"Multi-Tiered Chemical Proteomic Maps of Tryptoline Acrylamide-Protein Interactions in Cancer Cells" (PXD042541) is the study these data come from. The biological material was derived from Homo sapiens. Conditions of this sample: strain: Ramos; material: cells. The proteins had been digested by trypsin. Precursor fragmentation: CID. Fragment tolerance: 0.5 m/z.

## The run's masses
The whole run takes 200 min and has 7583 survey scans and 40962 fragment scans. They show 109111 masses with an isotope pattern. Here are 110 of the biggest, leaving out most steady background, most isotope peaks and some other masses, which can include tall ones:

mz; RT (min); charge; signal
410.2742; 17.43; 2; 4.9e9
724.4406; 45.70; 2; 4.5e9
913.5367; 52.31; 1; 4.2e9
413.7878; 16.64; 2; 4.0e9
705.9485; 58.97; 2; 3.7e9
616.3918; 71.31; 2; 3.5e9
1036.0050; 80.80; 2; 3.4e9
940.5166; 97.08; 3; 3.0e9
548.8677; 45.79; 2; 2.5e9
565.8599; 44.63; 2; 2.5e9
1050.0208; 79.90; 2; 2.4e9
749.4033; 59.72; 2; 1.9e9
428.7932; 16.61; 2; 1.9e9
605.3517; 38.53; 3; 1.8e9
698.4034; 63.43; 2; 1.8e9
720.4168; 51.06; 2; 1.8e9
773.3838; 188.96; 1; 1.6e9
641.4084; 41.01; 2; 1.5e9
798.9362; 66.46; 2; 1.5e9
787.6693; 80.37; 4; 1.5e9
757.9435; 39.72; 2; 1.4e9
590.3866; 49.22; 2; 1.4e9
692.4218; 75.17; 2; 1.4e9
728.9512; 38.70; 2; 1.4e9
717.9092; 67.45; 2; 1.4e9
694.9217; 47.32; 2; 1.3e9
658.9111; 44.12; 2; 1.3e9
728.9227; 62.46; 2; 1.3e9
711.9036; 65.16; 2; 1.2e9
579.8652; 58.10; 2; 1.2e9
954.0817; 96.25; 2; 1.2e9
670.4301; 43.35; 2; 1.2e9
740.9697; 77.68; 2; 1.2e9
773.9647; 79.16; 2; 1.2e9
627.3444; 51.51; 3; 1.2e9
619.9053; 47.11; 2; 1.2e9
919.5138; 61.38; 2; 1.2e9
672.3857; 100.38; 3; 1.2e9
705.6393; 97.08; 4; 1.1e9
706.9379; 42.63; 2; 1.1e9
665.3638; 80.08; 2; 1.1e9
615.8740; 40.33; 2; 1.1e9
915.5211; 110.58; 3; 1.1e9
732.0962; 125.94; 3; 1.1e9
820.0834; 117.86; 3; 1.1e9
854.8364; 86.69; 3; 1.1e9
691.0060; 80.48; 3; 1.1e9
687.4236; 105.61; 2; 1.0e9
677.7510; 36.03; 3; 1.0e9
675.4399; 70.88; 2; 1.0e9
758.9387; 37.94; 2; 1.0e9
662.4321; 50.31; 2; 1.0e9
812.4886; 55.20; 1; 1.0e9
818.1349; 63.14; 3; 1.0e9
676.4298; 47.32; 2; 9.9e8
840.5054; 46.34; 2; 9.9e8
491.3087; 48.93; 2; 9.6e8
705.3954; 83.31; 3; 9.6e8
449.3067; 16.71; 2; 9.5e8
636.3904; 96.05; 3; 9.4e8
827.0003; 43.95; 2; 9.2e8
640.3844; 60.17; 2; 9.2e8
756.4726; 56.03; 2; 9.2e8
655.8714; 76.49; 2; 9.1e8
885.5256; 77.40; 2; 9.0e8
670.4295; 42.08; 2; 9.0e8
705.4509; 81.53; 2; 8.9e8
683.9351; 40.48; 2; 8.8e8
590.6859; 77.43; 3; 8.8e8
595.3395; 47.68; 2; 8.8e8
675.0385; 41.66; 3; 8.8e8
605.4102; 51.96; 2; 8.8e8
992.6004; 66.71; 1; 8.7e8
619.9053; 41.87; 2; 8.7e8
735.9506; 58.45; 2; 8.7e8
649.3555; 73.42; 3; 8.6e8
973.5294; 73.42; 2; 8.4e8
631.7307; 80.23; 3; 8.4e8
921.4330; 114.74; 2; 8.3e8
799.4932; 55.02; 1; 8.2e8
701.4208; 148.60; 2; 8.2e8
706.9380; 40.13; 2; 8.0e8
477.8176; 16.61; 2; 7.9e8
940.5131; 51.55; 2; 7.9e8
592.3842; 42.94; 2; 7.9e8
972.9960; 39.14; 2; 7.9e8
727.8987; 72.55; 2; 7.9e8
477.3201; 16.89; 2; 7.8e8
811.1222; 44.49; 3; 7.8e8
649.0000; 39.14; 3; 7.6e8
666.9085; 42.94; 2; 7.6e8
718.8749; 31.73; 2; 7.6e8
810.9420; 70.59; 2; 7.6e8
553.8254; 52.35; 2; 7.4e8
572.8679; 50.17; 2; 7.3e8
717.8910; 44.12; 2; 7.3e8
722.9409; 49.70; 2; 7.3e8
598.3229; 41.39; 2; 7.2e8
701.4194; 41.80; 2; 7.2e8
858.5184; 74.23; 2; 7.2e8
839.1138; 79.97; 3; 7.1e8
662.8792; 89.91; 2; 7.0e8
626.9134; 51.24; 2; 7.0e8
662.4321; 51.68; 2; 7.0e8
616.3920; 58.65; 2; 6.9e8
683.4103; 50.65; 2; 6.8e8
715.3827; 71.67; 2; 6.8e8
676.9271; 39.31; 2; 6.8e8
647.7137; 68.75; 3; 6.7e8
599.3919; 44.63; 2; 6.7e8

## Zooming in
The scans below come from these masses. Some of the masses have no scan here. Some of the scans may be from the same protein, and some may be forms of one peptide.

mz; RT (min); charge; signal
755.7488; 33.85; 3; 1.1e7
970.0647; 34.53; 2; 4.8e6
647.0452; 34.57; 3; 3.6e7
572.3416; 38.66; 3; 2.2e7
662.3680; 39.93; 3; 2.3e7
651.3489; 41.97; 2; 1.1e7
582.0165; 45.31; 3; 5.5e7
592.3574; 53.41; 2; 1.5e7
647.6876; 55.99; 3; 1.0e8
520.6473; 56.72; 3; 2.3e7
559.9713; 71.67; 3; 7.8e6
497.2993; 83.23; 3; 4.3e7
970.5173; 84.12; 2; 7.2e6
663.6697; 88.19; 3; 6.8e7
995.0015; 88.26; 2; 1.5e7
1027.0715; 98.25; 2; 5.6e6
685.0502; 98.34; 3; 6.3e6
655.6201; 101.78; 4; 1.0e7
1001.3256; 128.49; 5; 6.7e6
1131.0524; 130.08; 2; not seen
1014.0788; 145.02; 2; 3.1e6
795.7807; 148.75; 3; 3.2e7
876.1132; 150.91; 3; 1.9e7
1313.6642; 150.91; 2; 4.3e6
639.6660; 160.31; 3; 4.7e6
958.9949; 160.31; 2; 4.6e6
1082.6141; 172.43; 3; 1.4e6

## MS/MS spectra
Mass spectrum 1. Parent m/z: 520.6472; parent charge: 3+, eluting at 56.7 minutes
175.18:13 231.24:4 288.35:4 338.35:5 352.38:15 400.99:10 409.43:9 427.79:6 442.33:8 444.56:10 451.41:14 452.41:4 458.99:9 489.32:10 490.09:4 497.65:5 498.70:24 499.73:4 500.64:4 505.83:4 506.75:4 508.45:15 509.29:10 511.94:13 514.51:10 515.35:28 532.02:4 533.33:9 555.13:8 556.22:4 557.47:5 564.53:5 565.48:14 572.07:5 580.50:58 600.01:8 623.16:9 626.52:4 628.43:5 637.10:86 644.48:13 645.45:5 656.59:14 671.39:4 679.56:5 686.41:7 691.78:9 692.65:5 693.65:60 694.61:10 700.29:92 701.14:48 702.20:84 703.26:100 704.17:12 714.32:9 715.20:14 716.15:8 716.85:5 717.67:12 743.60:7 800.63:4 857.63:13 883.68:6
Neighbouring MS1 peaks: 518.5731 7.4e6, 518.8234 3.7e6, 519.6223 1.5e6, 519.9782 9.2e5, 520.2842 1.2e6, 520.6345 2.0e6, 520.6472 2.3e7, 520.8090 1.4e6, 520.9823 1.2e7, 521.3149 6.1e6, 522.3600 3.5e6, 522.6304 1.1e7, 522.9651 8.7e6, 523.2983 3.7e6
Fragment matches:
ion	m/z
b(3)	703.26
b(8)^2	637.10
b(9)^2	693.65
b(7)^2	580.50
y(4)	515.35
b(3)^2	352.38
y(1)	175.18
y(5)	644.48
y(7)	857.63
b(3) M+1	704.17
b(5)^2	458.99
b(4)^2	409.43
y(6)	743.60
b(3)-NH3	686.41
b(2)-NH3	557.47
y(5) M+1	645.45
y(2)	288.35
b(1)^2	231.24
What it could be:
1. [TMTpro]-RLENVENLLR (prob. 99%)
Source protein: Zinc finger protein 746 (ZNF746, Q6NUN9) (or a close relative)

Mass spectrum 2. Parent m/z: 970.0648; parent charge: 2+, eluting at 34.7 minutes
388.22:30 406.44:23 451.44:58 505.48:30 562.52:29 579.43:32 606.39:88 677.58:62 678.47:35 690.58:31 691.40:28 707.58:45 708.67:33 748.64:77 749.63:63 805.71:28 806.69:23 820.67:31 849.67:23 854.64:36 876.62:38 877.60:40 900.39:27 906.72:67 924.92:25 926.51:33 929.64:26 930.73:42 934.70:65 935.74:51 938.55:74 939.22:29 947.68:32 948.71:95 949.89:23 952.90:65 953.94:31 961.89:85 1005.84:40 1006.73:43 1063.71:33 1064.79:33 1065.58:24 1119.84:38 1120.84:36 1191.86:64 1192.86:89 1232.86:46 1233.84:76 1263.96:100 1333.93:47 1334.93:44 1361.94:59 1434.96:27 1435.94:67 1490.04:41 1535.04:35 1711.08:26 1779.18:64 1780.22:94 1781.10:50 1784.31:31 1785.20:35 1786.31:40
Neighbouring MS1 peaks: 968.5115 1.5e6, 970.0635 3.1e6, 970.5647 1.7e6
Fragment matches:
ion	m/z
b(3)	606.39
b(5)	748.64
y(5)	934.70
y(8)	1191.86
b(4)	677.58
y(1)	451.44
y(10)	1333.93
b(10)	1232.86
y(3)	707.58
y(10) M+1	1334.93
b(8)	1005.84
b(7)	876.62
b(9)	1119.84
b(4) M+1	678.47
y(6)	1063.71
y(2)	579.43
y(4)	820.67
b(2)	505.48
y(2)-NH3	562.52
b(6)	805.71
y(11)	1434.96
b(1)	406.44
What it could be:
1. [TMTpro]-TVTAAGAENIQQK[TMTpro] (prob. 99%)
Source protein: Sister chromatid cohesion protein PDS5 homolog A (PDS5A, Q29RF7)

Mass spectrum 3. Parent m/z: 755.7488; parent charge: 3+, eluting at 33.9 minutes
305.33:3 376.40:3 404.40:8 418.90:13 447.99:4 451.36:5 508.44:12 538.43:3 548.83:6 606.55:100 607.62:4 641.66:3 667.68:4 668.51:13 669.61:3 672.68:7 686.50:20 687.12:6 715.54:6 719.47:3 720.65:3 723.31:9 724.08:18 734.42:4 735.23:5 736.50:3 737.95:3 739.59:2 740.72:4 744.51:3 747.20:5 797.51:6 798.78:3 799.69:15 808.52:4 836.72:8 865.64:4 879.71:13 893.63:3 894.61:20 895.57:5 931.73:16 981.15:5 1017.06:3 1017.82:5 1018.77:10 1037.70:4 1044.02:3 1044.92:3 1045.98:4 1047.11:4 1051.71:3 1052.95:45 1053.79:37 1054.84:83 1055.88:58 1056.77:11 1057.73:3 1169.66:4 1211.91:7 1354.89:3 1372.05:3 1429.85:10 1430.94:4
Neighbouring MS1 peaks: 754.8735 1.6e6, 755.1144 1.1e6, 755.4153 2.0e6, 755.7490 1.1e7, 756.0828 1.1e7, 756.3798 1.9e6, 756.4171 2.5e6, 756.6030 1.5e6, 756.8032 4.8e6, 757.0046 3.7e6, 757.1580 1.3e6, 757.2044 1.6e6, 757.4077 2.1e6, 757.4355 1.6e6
Fragment matches:
ion	m/z
b(5)^2	606.55
b(6)^2	686.50
y(5)	894.61
y(10)^2	931.73
b(8)^2	799.69
y(3)	668.51
b(2)^2	418.90
b(9)^2	879.71
y(2)	508.44
y(9)	1429.85
b(1)	404.40
b(2)	836.72
b(5)	1211.91
y(9)^2	715.54
y(4)	797.51
y(1)	451.36
b(7)^2	735.23
y(5) M+1	895.57
y(5)^2	447.99
y(9) M+1	1430.94
y(7)	1169.66
y(3) M+1	669.61
b(6)-NH3	1354.89
a(1)	376.40
What it could be:
1. [TMTpro]-VK[TMTpro]PYDC[Carbamidomethyl]PEC[Carbamidomethyl]GK[TMTpro] (prob. 99%)
Source protein: Zinc finger protein 460 (ZNF460, Q14592)

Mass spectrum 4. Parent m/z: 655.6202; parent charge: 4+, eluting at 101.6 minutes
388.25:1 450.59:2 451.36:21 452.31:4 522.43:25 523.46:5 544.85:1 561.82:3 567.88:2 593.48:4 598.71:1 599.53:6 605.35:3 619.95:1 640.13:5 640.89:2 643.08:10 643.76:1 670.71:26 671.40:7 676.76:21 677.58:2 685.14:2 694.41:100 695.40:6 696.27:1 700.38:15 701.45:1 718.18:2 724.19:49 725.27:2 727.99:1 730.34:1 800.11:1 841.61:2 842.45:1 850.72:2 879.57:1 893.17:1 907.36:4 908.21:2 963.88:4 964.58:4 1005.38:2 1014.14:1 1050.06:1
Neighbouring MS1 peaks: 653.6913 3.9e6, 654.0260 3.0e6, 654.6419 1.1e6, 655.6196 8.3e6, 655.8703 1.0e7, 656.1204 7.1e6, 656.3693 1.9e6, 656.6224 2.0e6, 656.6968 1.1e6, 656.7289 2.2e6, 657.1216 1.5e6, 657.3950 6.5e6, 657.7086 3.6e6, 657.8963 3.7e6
Fragment matches:
ion	m/z
y(4)	694.41
b(20)^3 or y(11)^2	724.19
b(18)-H2O^3 or b(18)-NH3^3	670.71
y(2)	522.43
b(18)^3	676.76
y(1)	451.36
b(19)^3	700.38
y(2) M+1	523.46
y(1) M+1	452.31
y(3)	593.48
What it could be:
1. SHDPEEAIRHDVIVTIITAAK[TMTpro] (prob. 99%)
Source protein: Sister chromatid cohesion protein PDS5 homolog A (PDS5A, Q29RF7)

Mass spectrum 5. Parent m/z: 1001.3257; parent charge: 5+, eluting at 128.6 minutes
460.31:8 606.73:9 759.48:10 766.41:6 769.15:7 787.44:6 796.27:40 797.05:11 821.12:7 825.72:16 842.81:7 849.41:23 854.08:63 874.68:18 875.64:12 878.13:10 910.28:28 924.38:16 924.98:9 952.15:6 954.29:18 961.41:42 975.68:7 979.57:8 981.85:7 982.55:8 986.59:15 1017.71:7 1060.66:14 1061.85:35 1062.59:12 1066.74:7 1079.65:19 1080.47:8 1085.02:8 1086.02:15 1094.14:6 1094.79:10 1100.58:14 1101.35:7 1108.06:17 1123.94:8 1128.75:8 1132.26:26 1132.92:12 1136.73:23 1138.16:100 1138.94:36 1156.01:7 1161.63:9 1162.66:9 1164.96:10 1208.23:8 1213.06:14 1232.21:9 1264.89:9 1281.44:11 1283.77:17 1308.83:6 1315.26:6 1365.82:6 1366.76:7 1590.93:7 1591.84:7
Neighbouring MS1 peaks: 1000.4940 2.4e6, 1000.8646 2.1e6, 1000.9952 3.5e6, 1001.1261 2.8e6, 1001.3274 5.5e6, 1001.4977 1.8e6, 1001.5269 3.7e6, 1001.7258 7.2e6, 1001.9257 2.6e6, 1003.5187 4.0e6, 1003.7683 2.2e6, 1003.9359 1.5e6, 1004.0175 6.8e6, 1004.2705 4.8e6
Fragment matches:
ion	m/z
y(14)^2	796.27
b(8)-H2O	1136.73
y(9)	1060.66
y(7)	759.48
y(10) or y(20)^2	1161.63
b(9)^2	606.73
y(25)^3	1085.02
y(4)	460.31
b(12)^2	769.15
y(14) M+1	1591.84
b(7)	1017.71
y(14)	1590.93
y(12)	1365.82
What it could be:
1. [TMTpro]-LGEVVNTHGPVEPDK[TMTpro]DNIRQEPYTLPQGFTWDALDLGDR via the M+2 peak (prob. 85%)
2. other (prob. 15%)
Source protein: Glycylpeptide N-tetradecanoyltransferase 1 (NMT1, P30419)

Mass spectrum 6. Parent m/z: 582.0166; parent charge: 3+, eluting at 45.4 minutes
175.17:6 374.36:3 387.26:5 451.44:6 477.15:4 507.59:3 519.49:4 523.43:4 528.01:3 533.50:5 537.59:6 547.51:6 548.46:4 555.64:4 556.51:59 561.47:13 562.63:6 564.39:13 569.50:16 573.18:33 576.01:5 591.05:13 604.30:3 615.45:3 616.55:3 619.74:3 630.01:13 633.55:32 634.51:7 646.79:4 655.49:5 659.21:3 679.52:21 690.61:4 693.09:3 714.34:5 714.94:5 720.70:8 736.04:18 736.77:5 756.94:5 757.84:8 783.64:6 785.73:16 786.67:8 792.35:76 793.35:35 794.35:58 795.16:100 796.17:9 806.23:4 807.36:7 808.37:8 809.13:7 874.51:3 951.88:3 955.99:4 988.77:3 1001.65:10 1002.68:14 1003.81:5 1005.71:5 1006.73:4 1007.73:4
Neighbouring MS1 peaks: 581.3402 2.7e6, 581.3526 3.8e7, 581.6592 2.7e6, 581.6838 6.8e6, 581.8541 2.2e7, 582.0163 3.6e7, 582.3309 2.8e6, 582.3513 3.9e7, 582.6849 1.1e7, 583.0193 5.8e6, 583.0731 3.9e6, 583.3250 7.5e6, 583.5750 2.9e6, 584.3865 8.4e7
Fragment matches:
ion	m/z
b(5)^2	556.51
y(5)	633.55
b(7)^2	679.52
b(8)^2	736.04
b(9)^2	785.73
b(3)	564.39
b(6)^2	630.01
y(7)^2	591.05
y(5) M+1	634.51
y(1)	175.17
y(3)	387.26
What it could be:
1. [TMTpro]-GSDK[TMTpro]DFVIVR (prob. 99%)
Source protein: S-phase kinase-associated protein 2 (SKP2, Q13309)

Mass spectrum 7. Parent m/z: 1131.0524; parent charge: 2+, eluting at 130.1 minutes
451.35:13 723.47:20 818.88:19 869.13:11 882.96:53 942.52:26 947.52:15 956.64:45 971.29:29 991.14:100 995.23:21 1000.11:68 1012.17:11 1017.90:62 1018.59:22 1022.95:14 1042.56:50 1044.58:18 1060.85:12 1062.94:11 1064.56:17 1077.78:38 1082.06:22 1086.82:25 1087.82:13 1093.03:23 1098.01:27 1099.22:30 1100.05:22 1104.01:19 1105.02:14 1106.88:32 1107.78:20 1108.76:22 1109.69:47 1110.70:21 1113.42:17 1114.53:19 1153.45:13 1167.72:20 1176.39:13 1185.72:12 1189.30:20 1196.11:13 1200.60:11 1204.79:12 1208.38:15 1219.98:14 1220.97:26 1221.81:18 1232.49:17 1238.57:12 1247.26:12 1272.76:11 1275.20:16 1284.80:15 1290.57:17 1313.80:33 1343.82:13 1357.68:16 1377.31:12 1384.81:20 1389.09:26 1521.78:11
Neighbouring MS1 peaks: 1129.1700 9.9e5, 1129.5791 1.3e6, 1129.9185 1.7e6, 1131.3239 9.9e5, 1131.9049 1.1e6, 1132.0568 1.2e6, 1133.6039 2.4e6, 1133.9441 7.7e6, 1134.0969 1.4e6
Fragment matches: no ion series assigned
What it could be: unidentified

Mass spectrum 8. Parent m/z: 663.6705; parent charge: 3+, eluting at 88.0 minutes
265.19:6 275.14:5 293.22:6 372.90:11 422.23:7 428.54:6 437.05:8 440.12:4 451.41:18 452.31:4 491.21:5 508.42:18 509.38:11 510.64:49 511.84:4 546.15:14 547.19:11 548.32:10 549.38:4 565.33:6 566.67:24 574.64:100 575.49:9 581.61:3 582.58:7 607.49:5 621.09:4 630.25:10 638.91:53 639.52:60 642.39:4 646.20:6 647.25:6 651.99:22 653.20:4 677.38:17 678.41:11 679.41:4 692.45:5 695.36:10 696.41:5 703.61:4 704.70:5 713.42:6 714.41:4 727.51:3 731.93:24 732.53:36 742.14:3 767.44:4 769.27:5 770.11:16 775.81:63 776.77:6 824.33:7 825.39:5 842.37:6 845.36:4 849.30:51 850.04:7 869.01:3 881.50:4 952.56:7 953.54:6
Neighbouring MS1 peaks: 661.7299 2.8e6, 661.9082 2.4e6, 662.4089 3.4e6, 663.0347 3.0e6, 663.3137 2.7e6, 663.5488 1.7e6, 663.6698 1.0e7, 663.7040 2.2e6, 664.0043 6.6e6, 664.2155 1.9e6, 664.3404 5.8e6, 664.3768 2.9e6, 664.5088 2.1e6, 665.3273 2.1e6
Fragment matches:
ion	m/z
y(8)^2	574.64
y(11)^2	775.81
y(9)^2	638.91
y(12)^2	849.30
y(6)^2	510.64
y(10)^2	731.93
y(12)^3	566.67
y(2)	508.42
y(1)	451.41
b(13)^2	770.11
y(7)^2	546.15
y(4)^2	372.90
b(5)-H2O	695.36
y(5)^2	437.05
b(6)-H2O	824.33
b(6)	842.37
a(2)	265.19
b(5)	713.42
b(2)	293.22
b(2)-H2O	275.14
b(5)-H2O M+1	696.41
y(3)	607.49
y(1) M+1	452.31
b(3)	440.12
What it could be:
1. EYFSWEGAFQHVGK[TMTpro] (prob. 99%)
Source protein: Elongation factor 1-gamma (EEF1G, P26641)

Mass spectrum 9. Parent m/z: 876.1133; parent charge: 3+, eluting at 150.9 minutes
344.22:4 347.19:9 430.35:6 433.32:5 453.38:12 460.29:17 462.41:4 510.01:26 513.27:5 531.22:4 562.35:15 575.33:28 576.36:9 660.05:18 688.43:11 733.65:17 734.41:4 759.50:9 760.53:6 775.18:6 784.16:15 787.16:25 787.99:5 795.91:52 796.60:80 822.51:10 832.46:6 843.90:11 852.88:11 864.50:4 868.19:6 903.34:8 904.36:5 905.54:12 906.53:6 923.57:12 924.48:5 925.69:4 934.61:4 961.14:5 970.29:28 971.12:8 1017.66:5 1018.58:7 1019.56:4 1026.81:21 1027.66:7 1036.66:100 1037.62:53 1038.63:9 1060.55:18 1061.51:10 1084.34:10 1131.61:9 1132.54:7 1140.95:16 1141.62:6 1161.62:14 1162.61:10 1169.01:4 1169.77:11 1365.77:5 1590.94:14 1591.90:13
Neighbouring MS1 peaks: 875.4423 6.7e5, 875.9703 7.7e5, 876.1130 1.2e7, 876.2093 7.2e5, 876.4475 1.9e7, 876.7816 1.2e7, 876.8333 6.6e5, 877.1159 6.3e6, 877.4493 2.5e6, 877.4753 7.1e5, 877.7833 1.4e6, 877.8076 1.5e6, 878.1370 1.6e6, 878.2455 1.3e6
Fragment matches:
ion	m/z
b(6)	1036.66
b(6) M+1	1037.62
y(14)^2	795.91
b(14)^2	970.29
y(5)	575.33
y(14)-H2O^2	787.16
b(15)^2	1026.81
y(9)	1060.55
b(9)^2	660.05
b(10)^2	733.65
y(4)	460.29
b(17)^2	1140.95
b(11)^2	784.16
b(2)	562.35
y(14)	1590.94
y(10)	1161.62
y(14) M+1	1591.90
b(5)-H2O	905.54
b(5)	923.57
y(15)^2	852.88
y(6)	688.43
y(9) M+1	1061.51
y(10) M+1	1162.61
b(16)^2	1084.34
b(4)	822.51
y(7)	759.50
y(3)	347.19
y(5) M+1	576.36
b(17)-H2O^2	1131.61
y(16)^2	903.34
b(6)-H2O	1018.58
b(12)-H2O^2	868.19
b(11)-H2O^2	775.18
b(1)	433.32
b(14)-H2O^2	961.14
b(5) M+1	924.48
b(15)-H2O^2	1017.66
y(12)	1365.77
b(13)^2	934.61
What it could be:
1. [TMTpro]-QEPYTLPQGFTWDALDLGDR (prob. 99%)
Source protein: Glycylpeptide N-tetradecanoyltransferase 1 (NMT1, P30419)

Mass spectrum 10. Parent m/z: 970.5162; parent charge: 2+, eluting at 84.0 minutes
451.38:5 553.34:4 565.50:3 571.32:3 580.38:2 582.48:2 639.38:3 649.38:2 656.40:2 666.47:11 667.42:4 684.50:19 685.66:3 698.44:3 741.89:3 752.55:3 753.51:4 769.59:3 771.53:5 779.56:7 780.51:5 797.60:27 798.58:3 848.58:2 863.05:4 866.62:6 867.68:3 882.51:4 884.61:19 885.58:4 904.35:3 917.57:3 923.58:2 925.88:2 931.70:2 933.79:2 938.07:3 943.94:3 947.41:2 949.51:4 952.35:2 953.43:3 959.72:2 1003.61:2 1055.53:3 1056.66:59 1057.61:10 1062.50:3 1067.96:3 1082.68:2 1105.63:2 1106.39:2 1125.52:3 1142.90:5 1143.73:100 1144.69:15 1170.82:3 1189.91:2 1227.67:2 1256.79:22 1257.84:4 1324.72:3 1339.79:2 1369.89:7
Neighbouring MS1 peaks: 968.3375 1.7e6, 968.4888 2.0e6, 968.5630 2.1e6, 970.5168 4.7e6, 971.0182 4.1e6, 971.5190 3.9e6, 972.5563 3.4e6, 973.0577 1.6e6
Fragment matches:
ion	m/z
y(7)	1143.73
y(6)	1056.66
b(7)	797.60
y(8)	1256.79
b(6)	684.50
b(8)	884.61
y(7) M+1	1144.69
b(6)-H2O	666.47
y(6) M+1	1057.61
b(7)-H2O	779.56
y(9)	1369.89
b(8)-H2O	866.62
y(1)	451.38
y(8) M+1	1257.84
b(5)-H2O	553.34
b(8) M+1	885.58
y(12)^2	863.05
a(7)	769.59
b(7) M+1	798.58
y(3)	698.44
b(10)	1082.68
y(5)	959.72
What it could be:
1. SQLELLISPTC[Carbamidomethyl]SC[Carbamidomethyl]K[TMTpro] (prob. 99%)
Source protein: Sister chromatid cohesion protein PDS5 homolog A (PDS5A, Q29RF7)

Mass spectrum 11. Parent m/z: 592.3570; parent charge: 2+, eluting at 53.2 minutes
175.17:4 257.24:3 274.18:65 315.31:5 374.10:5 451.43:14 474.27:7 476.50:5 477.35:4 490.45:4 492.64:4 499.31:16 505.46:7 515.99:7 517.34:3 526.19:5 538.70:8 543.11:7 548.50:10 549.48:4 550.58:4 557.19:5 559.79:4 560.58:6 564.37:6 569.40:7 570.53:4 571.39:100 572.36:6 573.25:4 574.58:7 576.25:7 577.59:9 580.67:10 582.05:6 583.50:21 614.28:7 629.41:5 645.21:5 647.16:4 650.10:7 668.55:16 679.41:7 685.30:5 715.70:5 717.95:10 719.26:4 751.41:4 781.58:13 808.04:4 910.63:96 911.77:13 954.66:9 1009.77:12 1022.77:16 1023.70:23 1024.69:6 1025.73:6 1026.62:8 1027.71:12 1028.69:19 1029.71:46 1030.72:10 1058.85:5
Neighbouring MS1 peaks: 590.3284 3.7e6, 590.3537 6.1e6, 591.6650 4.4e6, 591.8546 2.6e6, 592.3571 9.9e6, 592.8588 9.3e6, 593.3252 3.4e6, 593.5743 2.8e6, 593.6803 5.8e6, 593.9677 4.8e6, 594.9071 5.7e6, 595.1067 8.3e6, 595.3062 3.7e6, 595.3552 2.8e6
Fragment matches:
ion	m/z
b(5)	910.63
y(2)	274.18
p-H2O^2	583.50
b(3)	668.55
y(4)-NH3	499.31
b(5) M+1	911.77
b(4)	781.58
b(6)	1009.77
y(5)	679.41
b(2)	505.46
y(1)	175.17
y(2)-NH3	257.24
What it could be:
1. [TMTpro]-SLYIEVR (prob. 90%)
Source protein: DNA replication complex GINS protein PSF1 (GINS1, Q14691)

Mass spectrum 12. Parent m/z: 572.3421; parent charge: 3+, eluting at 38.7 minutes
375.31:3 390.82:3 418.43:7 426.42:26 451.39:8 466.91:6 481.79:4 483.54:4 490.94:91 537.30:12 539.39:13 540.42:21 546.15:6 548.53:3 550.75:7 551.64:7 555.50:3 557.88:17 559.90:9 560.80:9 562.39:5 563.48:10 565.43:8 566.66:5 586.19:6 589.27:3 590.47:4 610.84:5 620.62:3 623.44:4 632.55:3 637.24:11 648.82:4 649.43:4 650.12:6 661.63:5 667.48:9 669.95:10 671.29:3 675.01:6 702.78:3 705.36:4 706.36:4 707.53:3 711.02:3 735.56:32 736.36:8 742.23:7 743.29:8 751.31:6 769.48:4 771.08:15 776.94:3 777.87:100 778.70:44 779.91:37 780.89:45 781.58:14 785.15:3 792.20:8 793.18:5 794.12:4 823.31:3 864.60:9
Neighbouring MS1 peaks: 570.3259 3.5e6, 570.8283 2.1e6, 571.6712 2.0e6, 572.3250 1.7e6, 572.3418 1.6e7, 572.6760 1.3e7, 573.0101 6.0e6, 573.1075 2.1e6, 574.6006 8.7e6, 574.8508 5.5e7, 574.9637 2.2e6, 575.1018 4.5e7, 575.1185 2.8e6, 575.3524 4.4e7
Fragment matches:
ion	m/z
y(5)^2	490.94
b(4)	735.56
y(4)^2	426.42
b(8)^2	771.08
y(6)-H2O^2	539.39
b(5)	864.60
b(4) M+1	736.36
b(1)	418.43
What it could be:
1. [TMTpro]-ITTDEMIK[TMTpro]R (prob. 85%)
2. other (prob. 15%)
Source protein: Sister chromatid cohesion protein PDS5 homolog A (PDS5A, Q29RF7)

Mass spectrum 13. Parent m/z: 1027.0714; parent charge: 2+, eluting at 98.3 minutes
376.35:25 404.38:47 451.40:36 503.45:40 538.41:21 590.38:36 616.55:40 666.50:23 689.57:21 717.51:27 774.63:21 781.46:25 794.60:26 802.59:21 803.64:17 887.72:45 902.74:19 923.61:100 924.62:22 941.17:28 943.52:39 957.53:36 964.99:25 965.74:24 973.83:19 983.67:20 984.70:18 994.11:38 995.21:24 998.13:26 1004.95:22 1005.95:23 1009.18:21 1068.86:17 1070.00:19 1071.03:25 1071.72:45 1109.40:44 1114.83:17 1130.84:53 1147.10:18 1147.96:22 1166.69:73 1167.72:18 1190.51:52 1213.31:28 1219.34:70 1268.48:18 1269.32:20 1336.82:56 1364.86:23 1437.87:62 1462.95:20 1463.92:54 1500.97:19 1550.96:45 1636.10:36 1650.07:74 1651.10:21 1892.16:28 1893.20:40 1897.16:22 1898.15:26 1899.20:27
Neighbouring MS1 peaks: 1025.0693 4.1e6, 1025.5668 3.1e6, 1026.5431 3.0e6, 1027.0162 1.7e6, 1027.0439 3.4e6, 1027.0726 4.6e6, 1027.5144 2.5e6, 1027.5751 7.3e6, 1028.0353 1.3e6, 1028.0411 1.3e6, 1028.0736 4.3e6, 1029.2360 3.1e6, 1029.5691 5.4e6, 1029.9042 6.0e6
Fragment matches:
ion	m/z
y(8)	923.61
y(16)	1650.07
y(11)	1166.69
y(14)	1437.87
y(13)	1336.82
b(9)	1130.84
b(1)	404.38
y(15)	1550.96
b(6)	887.72
b(3)	616.55
b(2)	503.45
b(4)	717.51
y(7)	794.60
a(1)	376.35
y(6)	666.50
y(8) M+1	924.62
b(5)	774.63
y(16) M+1	1651.10
a(4)	689.57
b(12)	1500.97
y(11) M+1	1167.72
What it could be:
1. [TMTpro]-VVLTGIGADEQLAGYSR (prob. 99%)
Source protein: Asparagine synthetase domain-containing protein 1 (ASNSD1, Q9NWL6)

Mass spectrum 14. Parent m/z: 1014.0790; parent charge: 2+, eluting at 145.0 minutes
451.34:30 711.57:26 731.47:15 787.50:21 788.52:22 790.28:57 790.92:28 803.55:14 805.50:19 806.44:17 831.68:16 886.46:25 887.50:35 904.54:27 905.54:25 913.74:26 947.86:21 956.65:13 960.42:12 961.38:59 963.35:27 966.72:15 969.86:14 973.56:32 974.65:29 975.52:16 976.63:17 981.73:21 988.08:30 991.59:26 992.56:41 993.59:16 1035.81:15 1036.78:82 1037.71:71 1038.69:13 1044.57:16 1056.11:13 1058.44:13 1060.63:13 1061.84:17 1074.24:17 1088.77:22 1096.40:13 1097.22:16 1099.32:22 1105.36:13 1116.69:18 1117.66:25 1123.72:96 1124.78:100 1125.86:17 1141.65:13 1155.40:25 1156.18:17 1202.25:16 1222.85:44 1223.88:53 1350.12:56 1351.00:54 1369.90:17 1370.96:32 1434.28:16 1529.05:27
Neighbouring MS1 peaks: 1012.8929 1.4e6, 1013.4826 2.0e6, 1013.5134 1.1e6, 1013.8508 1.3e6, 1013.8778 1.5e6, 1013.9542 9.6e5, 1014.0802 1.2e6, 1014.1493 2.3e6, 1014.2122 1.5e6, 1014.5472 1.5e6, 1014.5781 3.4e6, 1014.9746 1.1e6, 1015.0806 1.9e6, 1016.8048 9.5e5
Fragment matches:
ion	m/z
y(7)	1123.72
y(6)	1036.78
y(8)	1222.85
b(10)-H2O	973.56
y(1)	451.34
b(9)	904.54
b(10)	991.59
y(3)	711.57
b(9)-H2O	886.46
b(11)	1088.77
b(8)-H2O	787.50
b(8)	805.50
y(9)	1369.90
a(11)	1060.63
What it could be:
1. SAELVGTFVSPEVFLK[TMTpro] (prob. 90%)
Source protein: Dynein axonemal assembly factor 5 (DNAAF5, Q86Y56)

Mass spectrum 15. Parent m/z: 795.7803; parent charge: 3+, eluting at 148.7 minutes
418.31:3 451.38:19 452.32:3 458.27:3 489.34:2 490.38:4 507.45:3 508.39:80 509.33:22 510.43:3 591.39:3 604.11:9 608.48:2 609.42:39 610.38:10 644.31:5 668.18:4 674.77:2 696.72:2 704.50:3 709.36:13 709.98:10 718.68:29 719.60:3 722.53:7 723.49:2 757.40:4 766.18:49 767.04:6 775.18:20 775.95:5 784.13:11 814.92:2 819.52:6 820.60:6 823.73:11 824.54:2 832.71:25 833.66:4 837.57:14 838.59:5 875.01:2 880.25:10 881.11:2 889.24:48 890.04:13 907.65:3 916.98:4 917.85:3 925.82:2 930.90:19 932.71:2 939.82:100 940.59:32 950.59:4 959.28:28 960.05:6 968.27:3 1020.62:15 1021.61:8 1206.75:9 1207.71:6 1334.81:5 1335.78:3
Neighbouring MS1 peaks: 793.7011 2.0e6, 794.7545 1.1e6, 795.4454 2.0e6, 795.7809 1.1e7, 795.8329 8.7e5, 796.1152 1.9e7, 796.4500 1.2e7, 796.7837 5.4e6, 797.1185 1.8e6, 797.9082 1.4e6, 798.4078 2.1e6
Fragment matches:
ion	m/z
b(14)^2	939.82
y(2)	508.39
b(11)-H2O^2	766.18
b(13)^2	889.24
y(3)	609.42
b(10)^2	718.68
b(15)-H2O^2	959.28
b(12)^2	832.71
y(2) M+1	509.33
b(11)^2 or y(11)-NH3^2	775.18
y(1)	451.38
b(7)	1020.62
y(5)	837.57
b(10)-H2O^2	709.36
b(12)-H2O^2	823.73
b(13)-H2O^2	880.25
y(3) M+1	610.38
b(8)	1206.75
b(8)^2	604.11
b(7) M+1	1021.61
y(4)	722.53
b(8) M+1	1207.71
y(5)-H2O	819.52
y(5) M+1	838.59
b(9)	1334.81
y(2)-H2O	490.38
y(6)	950.59
b(9) M+1	1335.78
y(1) M+1	452.32
b(1)	418.31
y(3)-H2O	591.39
b(6)	907.65
y(4)-H2O	704.50
b(2)	489.34
y(4) M+1	723.49
y(6)-H2O	932.71
What it could be:
1. [TMTpro]-LASDESLWQTLDLTGK[TMTpro] (prob. 99%)
Source protein: S-phase kinase-associated protein 2 (SKP2, Q13309)

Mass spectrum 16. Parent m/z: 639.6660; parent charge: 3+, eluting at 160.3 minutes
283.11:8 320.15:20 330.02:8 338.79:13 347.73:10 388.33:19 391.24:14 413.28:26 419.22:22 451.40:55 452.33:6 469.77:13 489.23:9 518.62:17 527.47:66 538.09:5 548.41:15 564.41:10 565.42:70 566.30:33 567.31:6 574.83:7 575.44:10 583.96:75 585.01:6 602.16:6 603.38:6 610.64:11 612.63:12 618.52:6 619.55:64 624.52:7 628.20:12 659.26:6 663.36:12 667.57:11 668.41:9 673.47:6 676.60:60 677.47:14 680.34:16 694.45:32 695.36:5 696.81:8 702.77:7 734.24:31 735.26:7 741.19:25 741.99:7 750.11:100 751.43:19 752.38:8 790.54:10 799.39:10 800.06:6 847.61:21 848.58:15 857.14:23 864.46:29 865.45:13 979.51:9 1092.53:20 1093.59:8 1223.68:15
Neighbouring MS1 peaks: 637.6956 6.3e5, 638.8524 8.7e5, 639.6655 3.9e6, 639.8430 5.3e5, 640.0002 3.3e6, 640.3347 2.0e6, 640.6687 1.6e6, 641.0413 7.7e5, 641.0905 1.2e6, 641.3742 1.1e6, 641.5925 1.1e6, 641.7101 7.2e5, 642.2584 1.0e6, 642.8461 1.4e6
Fragment matches:
ion	m/z
y(10)^2	750.11
y(7)^2	583.96
y(2)	565.42
y(6)^2	527.47
y(8)^2	619.55
y(9)^2	676.60
y(1)	451.40
y(3)	694.45
b(13)^2	734.24
b(8)	864.46
y(4)^2	413.28
y(12)^2	857.14
b(4)	419.22
b(3)	320.15
b(10)	1092.53
b(7)	751.43
b(6)	680.34
y(2)-NH3	548.41
b(11)	1223.68
a(4)	391.24
b(8) M+1	865.45
y(5)^2	469.77
b(11)^2	612.63
b(6)-NH3	663.36
y(11)-H2O^2	790.54
y(3)^2	347.73
y(11)^2	799.39
b(9)	979.51
b(10) M+1	1093.59
b(7) M+1	752.38
y(7)-H2O^2	574.83
y(1) M+1	452.33
b(11)-H2O^2	603.38
y(3) M+1	695.36
What it could be:
1. GFDVFNALDLMENK[TMTpro] (prob. 99%)
Source protein: Glycylpeptide N-tetradecanoyltransferase 1 (NMT1, P30419) (or a close relative)

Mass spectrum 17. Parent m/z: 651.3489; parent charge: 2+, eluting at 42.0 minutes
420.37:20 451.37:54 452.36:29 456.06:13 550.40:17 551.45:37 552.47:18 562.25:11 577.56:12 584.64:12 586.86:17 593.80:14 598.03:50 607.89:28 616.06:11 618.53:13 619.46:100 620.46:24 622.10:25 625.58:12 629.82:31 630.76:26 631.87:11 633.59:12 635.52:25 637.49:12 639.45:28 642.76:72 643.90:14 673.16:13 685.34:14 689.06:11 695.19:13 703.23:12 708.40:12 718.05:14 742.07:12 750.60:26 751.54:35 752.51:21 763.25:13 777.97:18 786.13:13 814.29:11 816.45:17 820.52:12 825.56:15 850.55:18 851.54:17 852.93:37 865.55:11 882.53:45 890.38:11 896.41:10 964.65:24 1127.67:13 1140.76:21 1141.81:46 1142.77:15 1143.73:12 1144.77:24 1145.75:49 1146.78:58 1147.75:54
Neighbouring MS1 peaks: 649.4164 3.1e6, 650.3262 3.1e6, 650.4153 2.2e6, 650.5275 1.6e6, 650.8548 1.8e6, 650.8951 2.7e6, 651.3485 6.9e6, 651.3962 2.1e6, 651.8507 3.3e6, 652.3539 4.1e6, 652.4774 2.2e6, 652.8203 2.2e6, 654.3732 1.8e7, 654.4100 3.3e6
Fragment matches:
ion	m/z
p-H2O^2	642.76
y(7)	882.53
b(2)	551.45
y(6)	751.54
b(6)	964.65
b(1)	420.37
b(2) M+1	552.47
y(4)	550.40
b(7)	1127.67
y(5) or a(3)	637.49
b(5)	865.55
What it could be:
1. [TMTpro]-DMNSLVYR (prob. 98%)
Source protein: Serine/threonine-protein kinase Nek4 (NEK4, P51957)

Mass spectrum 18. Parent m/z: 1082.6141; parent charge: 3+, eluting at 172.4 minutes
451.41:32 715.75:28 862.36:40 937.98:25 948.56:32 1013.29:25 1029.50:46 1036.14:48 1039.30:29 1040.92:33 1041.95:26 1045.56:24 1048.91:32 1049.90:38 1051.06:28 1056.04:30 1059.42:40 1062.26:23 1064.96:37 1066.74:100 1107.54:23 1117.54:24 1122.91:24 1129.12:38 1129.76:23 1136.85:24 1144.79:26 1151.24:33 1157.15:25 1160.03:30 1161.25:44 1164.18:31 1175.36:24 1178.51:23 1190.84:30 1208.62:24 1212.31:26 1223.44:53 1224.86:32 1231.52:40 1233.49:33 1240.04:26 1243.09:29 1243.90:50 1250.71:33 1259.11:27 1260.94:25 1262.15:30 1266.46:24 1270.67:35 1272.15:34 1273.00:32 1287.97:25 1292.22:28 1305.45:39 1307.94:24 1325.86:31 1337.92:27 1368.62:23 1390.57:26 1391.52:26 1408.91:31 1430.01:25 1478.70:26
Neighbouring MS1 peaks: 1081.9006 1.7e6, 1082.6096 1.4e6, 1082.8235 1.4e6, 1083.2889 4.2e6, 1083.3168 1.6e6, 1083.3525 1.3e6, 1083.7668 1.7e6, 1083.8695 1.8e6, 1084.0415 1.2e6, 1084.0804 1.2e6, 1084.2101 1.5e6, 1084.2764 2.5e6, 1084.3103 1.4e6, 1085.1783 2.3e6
Fragment matches: no ion series assigned
What it could be: no reliable match

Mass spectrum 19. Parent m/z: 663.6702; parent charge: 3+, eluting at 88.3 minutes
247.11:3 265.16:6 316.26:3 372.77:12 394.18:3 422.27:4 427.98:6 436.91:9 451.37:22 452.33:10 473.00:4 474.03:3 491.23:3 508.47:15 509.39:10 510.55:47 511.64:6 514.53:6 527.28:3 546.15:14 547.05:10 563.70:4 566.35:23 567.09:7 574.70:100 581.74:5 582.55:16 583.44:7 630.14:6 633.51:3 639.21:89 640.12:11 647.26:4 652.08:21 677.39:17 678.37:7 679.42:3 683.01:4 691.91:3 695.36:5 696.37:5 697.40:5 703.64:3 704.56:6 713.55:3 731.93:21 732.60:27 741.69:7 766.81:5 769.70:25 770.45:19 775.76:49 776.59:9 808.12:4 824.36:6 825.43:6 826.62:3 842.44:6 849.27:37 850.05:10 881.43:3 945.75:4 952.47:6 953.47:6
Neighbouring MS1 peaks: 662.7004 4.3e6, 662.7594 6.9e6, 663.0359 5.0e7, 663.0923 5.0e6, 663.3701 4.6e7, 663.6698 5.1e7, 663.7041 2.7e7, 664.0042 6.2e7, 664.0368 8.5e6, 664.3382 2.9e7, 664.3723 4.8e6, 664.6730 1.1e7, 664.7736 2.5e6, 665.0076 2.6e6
Same precursor as scan 8 and at about the same time. The peaks in common include that scan's y(5)^2, y(6)^2, y(7)^2, y(8)^2, y(9)^2, y(10)^2, y(11)^2 and y(12)^2.
Fragment matches:
ion	m/z
y(8)^2	574.70
y(9)^2	639.21
y(11)^2	775.76
y(6)^2	510.55
y(12)^2	849.27
b(13)^2	769.70
y(1)	451.37
y(10)^2	731.93
y(2)	508.47
y(7)^2	546.15
y(4)^2	372.77
y(5)^2	436.91
a(2)	265.16
b(6)-H2O	824.36
b(6)	842.44
b(5)-H2O	695.36
b(11)^2	691.91
b(4)	527.28
What it could be:
1. EYFSWEGAFQHVGK[TMTpro] (prob. 99%)
Source protein: Elongation factor 1-gamma (EEF1G, P26641)

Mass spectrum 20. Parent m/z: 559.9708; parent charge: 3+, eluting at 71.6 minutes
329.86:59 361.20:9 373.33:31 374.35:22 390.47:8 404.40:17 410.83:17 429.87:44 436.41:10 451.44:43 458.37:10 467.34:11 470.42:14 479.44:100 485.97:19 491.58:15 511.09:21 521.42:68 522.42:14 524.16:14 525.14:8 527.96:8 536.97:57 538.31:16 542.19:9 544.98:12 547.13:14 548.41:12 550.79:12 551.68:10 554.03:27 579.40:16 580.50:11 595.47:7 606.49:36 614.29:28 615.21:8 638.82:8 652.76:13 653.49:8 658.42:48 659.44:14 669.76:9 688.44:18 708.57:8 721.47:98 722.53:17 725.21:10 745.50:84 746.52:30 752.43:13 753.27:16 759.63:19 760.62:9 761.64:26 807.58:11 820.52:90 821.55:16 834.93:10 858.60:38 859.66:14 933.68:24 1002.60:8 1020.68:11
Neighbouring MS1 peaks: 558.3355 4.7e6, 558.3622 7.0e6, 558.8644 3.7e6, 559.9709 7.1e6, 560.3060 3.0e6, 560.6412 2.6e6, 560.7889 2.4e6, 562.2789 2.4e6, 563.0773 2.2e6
Fragment matches:
ion	m/z
y(8)^2	479.44
b(4)	721.47
b(5)	820.52
y(6)	745.50
y(4)	521.42
y(5)^2	329.86
y(9)^2	536.97
y(5)	658.42
y(7)^2	429.87
y(7)	858.60
b(3)	606.49
y(6)^2	373.33
y(6) M+1	746.52
b(6)	933.68
y(3)	374.35
b(7)^2	511.09
b(10)^2	688.44
b(4) M+1	722.53
b(5) M+1	821.55
b(8)^2	579.40
y(5) M+1	659.44
y(4) M+1	522.42
y(7) M+1	859.66
b(11)^2	752.43
b(7)	1020.68
b(6)^2	467.34
y(9)-H2O^2	527.96
What it could be:
1. [TMTpro]-SVDDVLSHFAQR (prob. 99%)
Source protein: Dynein axonemal assembly factor 5 (DNAAF5, Q86Y56)

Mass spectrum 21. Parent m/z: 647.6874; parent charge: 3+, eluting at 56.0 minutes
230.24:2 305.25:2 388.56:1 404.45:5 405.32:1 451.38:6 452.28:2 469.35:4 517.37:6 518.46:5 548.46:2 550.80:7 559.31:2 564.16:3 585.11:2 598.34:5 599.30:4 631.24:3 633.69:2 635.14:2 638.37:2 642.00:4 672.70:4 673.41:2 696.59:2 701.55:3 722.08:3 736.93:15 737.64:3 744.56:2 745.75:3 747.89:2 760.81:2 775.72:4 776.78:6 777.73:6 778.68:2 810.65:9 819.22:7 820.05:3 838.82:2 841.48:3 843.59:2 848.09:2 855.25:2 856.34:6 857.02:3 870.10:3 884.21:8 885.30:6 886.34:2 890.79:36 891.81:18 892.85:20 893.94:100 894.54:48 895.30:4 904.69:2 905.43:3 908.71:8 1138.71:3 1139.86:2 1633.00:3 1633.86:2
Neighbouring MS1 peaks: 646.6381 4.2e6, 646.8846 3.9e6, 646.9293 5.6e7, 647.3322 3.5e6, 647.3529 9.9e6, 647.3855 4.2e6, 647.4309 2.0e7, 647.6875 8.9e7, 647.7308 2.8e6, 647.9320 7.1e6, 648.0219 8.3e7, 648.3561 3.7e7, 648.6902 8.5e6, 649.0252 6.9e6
Fragment matches:
ion	m/z
b(7)^2	736.93
b(8)^2	810.65
b(9)^2	884.21
y(4)	598.34
y(3)	469.35
b(6)^2	672.70
y(9)^2	775.72
y(6)	841.48
y(2)-NH3	305.25
What it could be:
1. [TMTpro]-SK[TMTpro]FENEEFFR (prob. 90%)
Source protein: Core-binding factor subunit beta (CBFB, Q13951)

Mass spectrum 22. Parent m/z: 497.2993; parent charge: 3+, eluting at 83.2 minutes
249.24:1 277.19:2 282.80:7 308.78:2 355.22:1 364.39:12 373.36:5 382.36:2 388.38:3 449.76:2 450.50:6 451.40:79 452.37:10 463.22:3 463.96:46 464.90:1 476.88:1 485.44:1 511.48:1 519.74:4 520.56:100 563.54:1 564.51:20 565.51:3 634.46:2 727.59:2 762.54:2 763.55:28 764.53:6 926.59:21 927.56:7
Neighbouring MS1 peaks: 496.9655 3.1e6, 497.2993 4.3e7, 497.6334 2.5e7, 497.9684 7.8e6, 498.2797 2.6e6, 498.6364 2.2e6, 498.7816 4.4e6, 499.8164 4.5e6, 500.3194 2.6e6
Fragment matches:
ion	m/z
b(6)^2	520.56
y(1)	451.40
b(5)^2	463.96
b(4)	763.55
b(5)	926.59
y(2)	564.51
y(3)^2	364.39
y(1) M+1	452.37
b(5) M+1	927.56
y(2)^2	282.80
b(4) M+1	764.53
b(4)-H2O^2	373.36
y(2) M+1	565.51
y(3)	727.59
b(4)^2	382.36
b(3)	634.46
What it could be:
1. [TMTpro]-DLTEYLK[TMTpro] (prob. 90%)
Source protein: Sister chromatid cohesion protein PDS5 homolog A (PDS5A, Q29RF7) (or a close relative)

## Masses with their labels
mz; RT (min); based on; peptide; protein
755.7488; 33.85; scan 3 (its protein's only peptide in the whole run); [TMTpro]-VK[TMTpro]PYDC[Carbamidomethyl]PEC[Carbamidomethyl]GK[TMTpro]; ZNF460 (rests on one peptide)
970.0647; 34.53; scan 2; [TMTpro]-TVTAAGAENIQQK[TMTpro]; PDS5A
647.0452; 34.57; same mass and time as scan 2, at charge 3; [TMTpro]-TVTAAGAENIQQK[TMTpro]; PDS5A
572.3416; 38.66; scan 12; [TMTpro]-ITTDEMIK[TMTpro]R; PDS5A
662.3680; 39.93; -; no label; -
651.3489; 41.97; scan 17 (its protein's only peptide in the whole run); [TMTpro]-DMNSLVYR; NEK4 (rests on one peptide)
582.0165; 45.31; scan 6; [TMTpro]-GSDK[TMTpro]DFVIVR; SKP2
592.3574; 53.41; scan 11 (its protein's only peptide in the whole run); [TMTpro]-SLYIEVR; GINS1 (rests on one peptide)
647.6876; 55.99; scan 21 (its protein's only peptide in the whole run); [TMTpro]-SK[TMTpro]FENEEFFR; CBFB (rests on one peptide)
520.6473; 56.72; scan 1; [TMTpro]-RLENVENLLR; ZNF746 (or a close relative)
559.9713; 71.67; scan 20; [TMTpro]-SVDDVLSHFAQR; DNAAF5
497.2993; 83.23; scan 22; [TMTpro]-DLTEYLK[TMTpro]; PDS5A (or a close relative)
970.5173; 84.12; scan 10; SQLELLISPTC[Carbamidomethyl]SC[Carbamidomethyl]K[TMTpro]; PDS5A
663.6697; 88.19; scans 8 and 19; EYFSWEGAFQHVGK[TMTpro]; EEF1G
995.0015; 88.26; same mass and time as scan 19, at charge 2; EYFSWEGAFQHVGK[TMTpro]; EEF1G
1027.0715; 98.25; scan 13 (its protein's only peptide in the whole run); [TMTpro]-VVLTGIGADEQLAGYSR; ASNSD1 (rests on one peptide)
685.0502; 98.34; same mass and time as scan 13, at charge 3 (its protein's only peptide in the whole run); [TMTpro]-VVLTGIGADEQLAGYSR; ASNSD1 (rests on one peptide)
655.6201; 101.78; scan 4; SHDPEEAIRHDVIVTIITAAK[TMTpro]; PDS5A
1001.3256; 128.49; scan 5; [TMTpro]-LGEVVNTHGPVEPDK[TMTpro]DNIRQEPYTLPQGFTWDALDLGDR via the M+2 peak; NMT1
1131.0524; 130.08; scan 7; no label; -
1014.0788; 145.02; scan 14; SAELVGTFVSPEVFLK[TMTpro]; DNAAF5
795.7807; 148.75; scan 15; [TMTpro]-LASDESLWQTLDLTGK[TMTpro]; SKP2
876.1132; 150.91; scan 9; [TMTpro]-QEPYTLPQGFTWDALDLGDR; NMT1
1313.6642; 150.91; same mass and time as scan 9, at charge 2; [TMTpro]-QEPYTLPQGFTWDALDLGDR; NMT1
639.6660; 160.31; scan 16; GFDVFNALDLMENK[TMTpro]; NMT1 (or a close relative)
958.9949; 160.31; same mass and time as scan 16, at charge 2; GFDVFNALDLMENK[TMTpro]; NMT1 (or a close relative)
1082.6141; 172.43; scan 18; no label; -

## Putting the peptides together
- Scans 2, 4, 10, 12 and 22: 5 peptides of Sister chromatid cohesion protein PDS5 homolog A (PDS5A, Q29RF7). These scans cover residues 36-44, 360-366, 369-389, 571-584 and 1240-1252 of its 1337 residues. 1 of the peptides could also come from a close relative.
- Scans 5, 9 and 16: 3 peptides of Glycylpeptide N-tetradecanoyltransferase 1 (NMT1, P30419). These scans cover residues 128-166 and 446-459 of its 496 residues. 1 of the peptides could also come from a close relative.
- Scans 6 and 15: 2 peptides of S-phase kinase-associated protein 2 (SKP2, Q13309). These scans cover residues 74-83 and 130-145 of its 424 residues.
- Scans 14 and 20: 2 peptides of Dynein axonemal assembly factor 5 (DNAAF5, Q86Y56). These scans cover residues 242-253 and 423-438 of its 855 residues.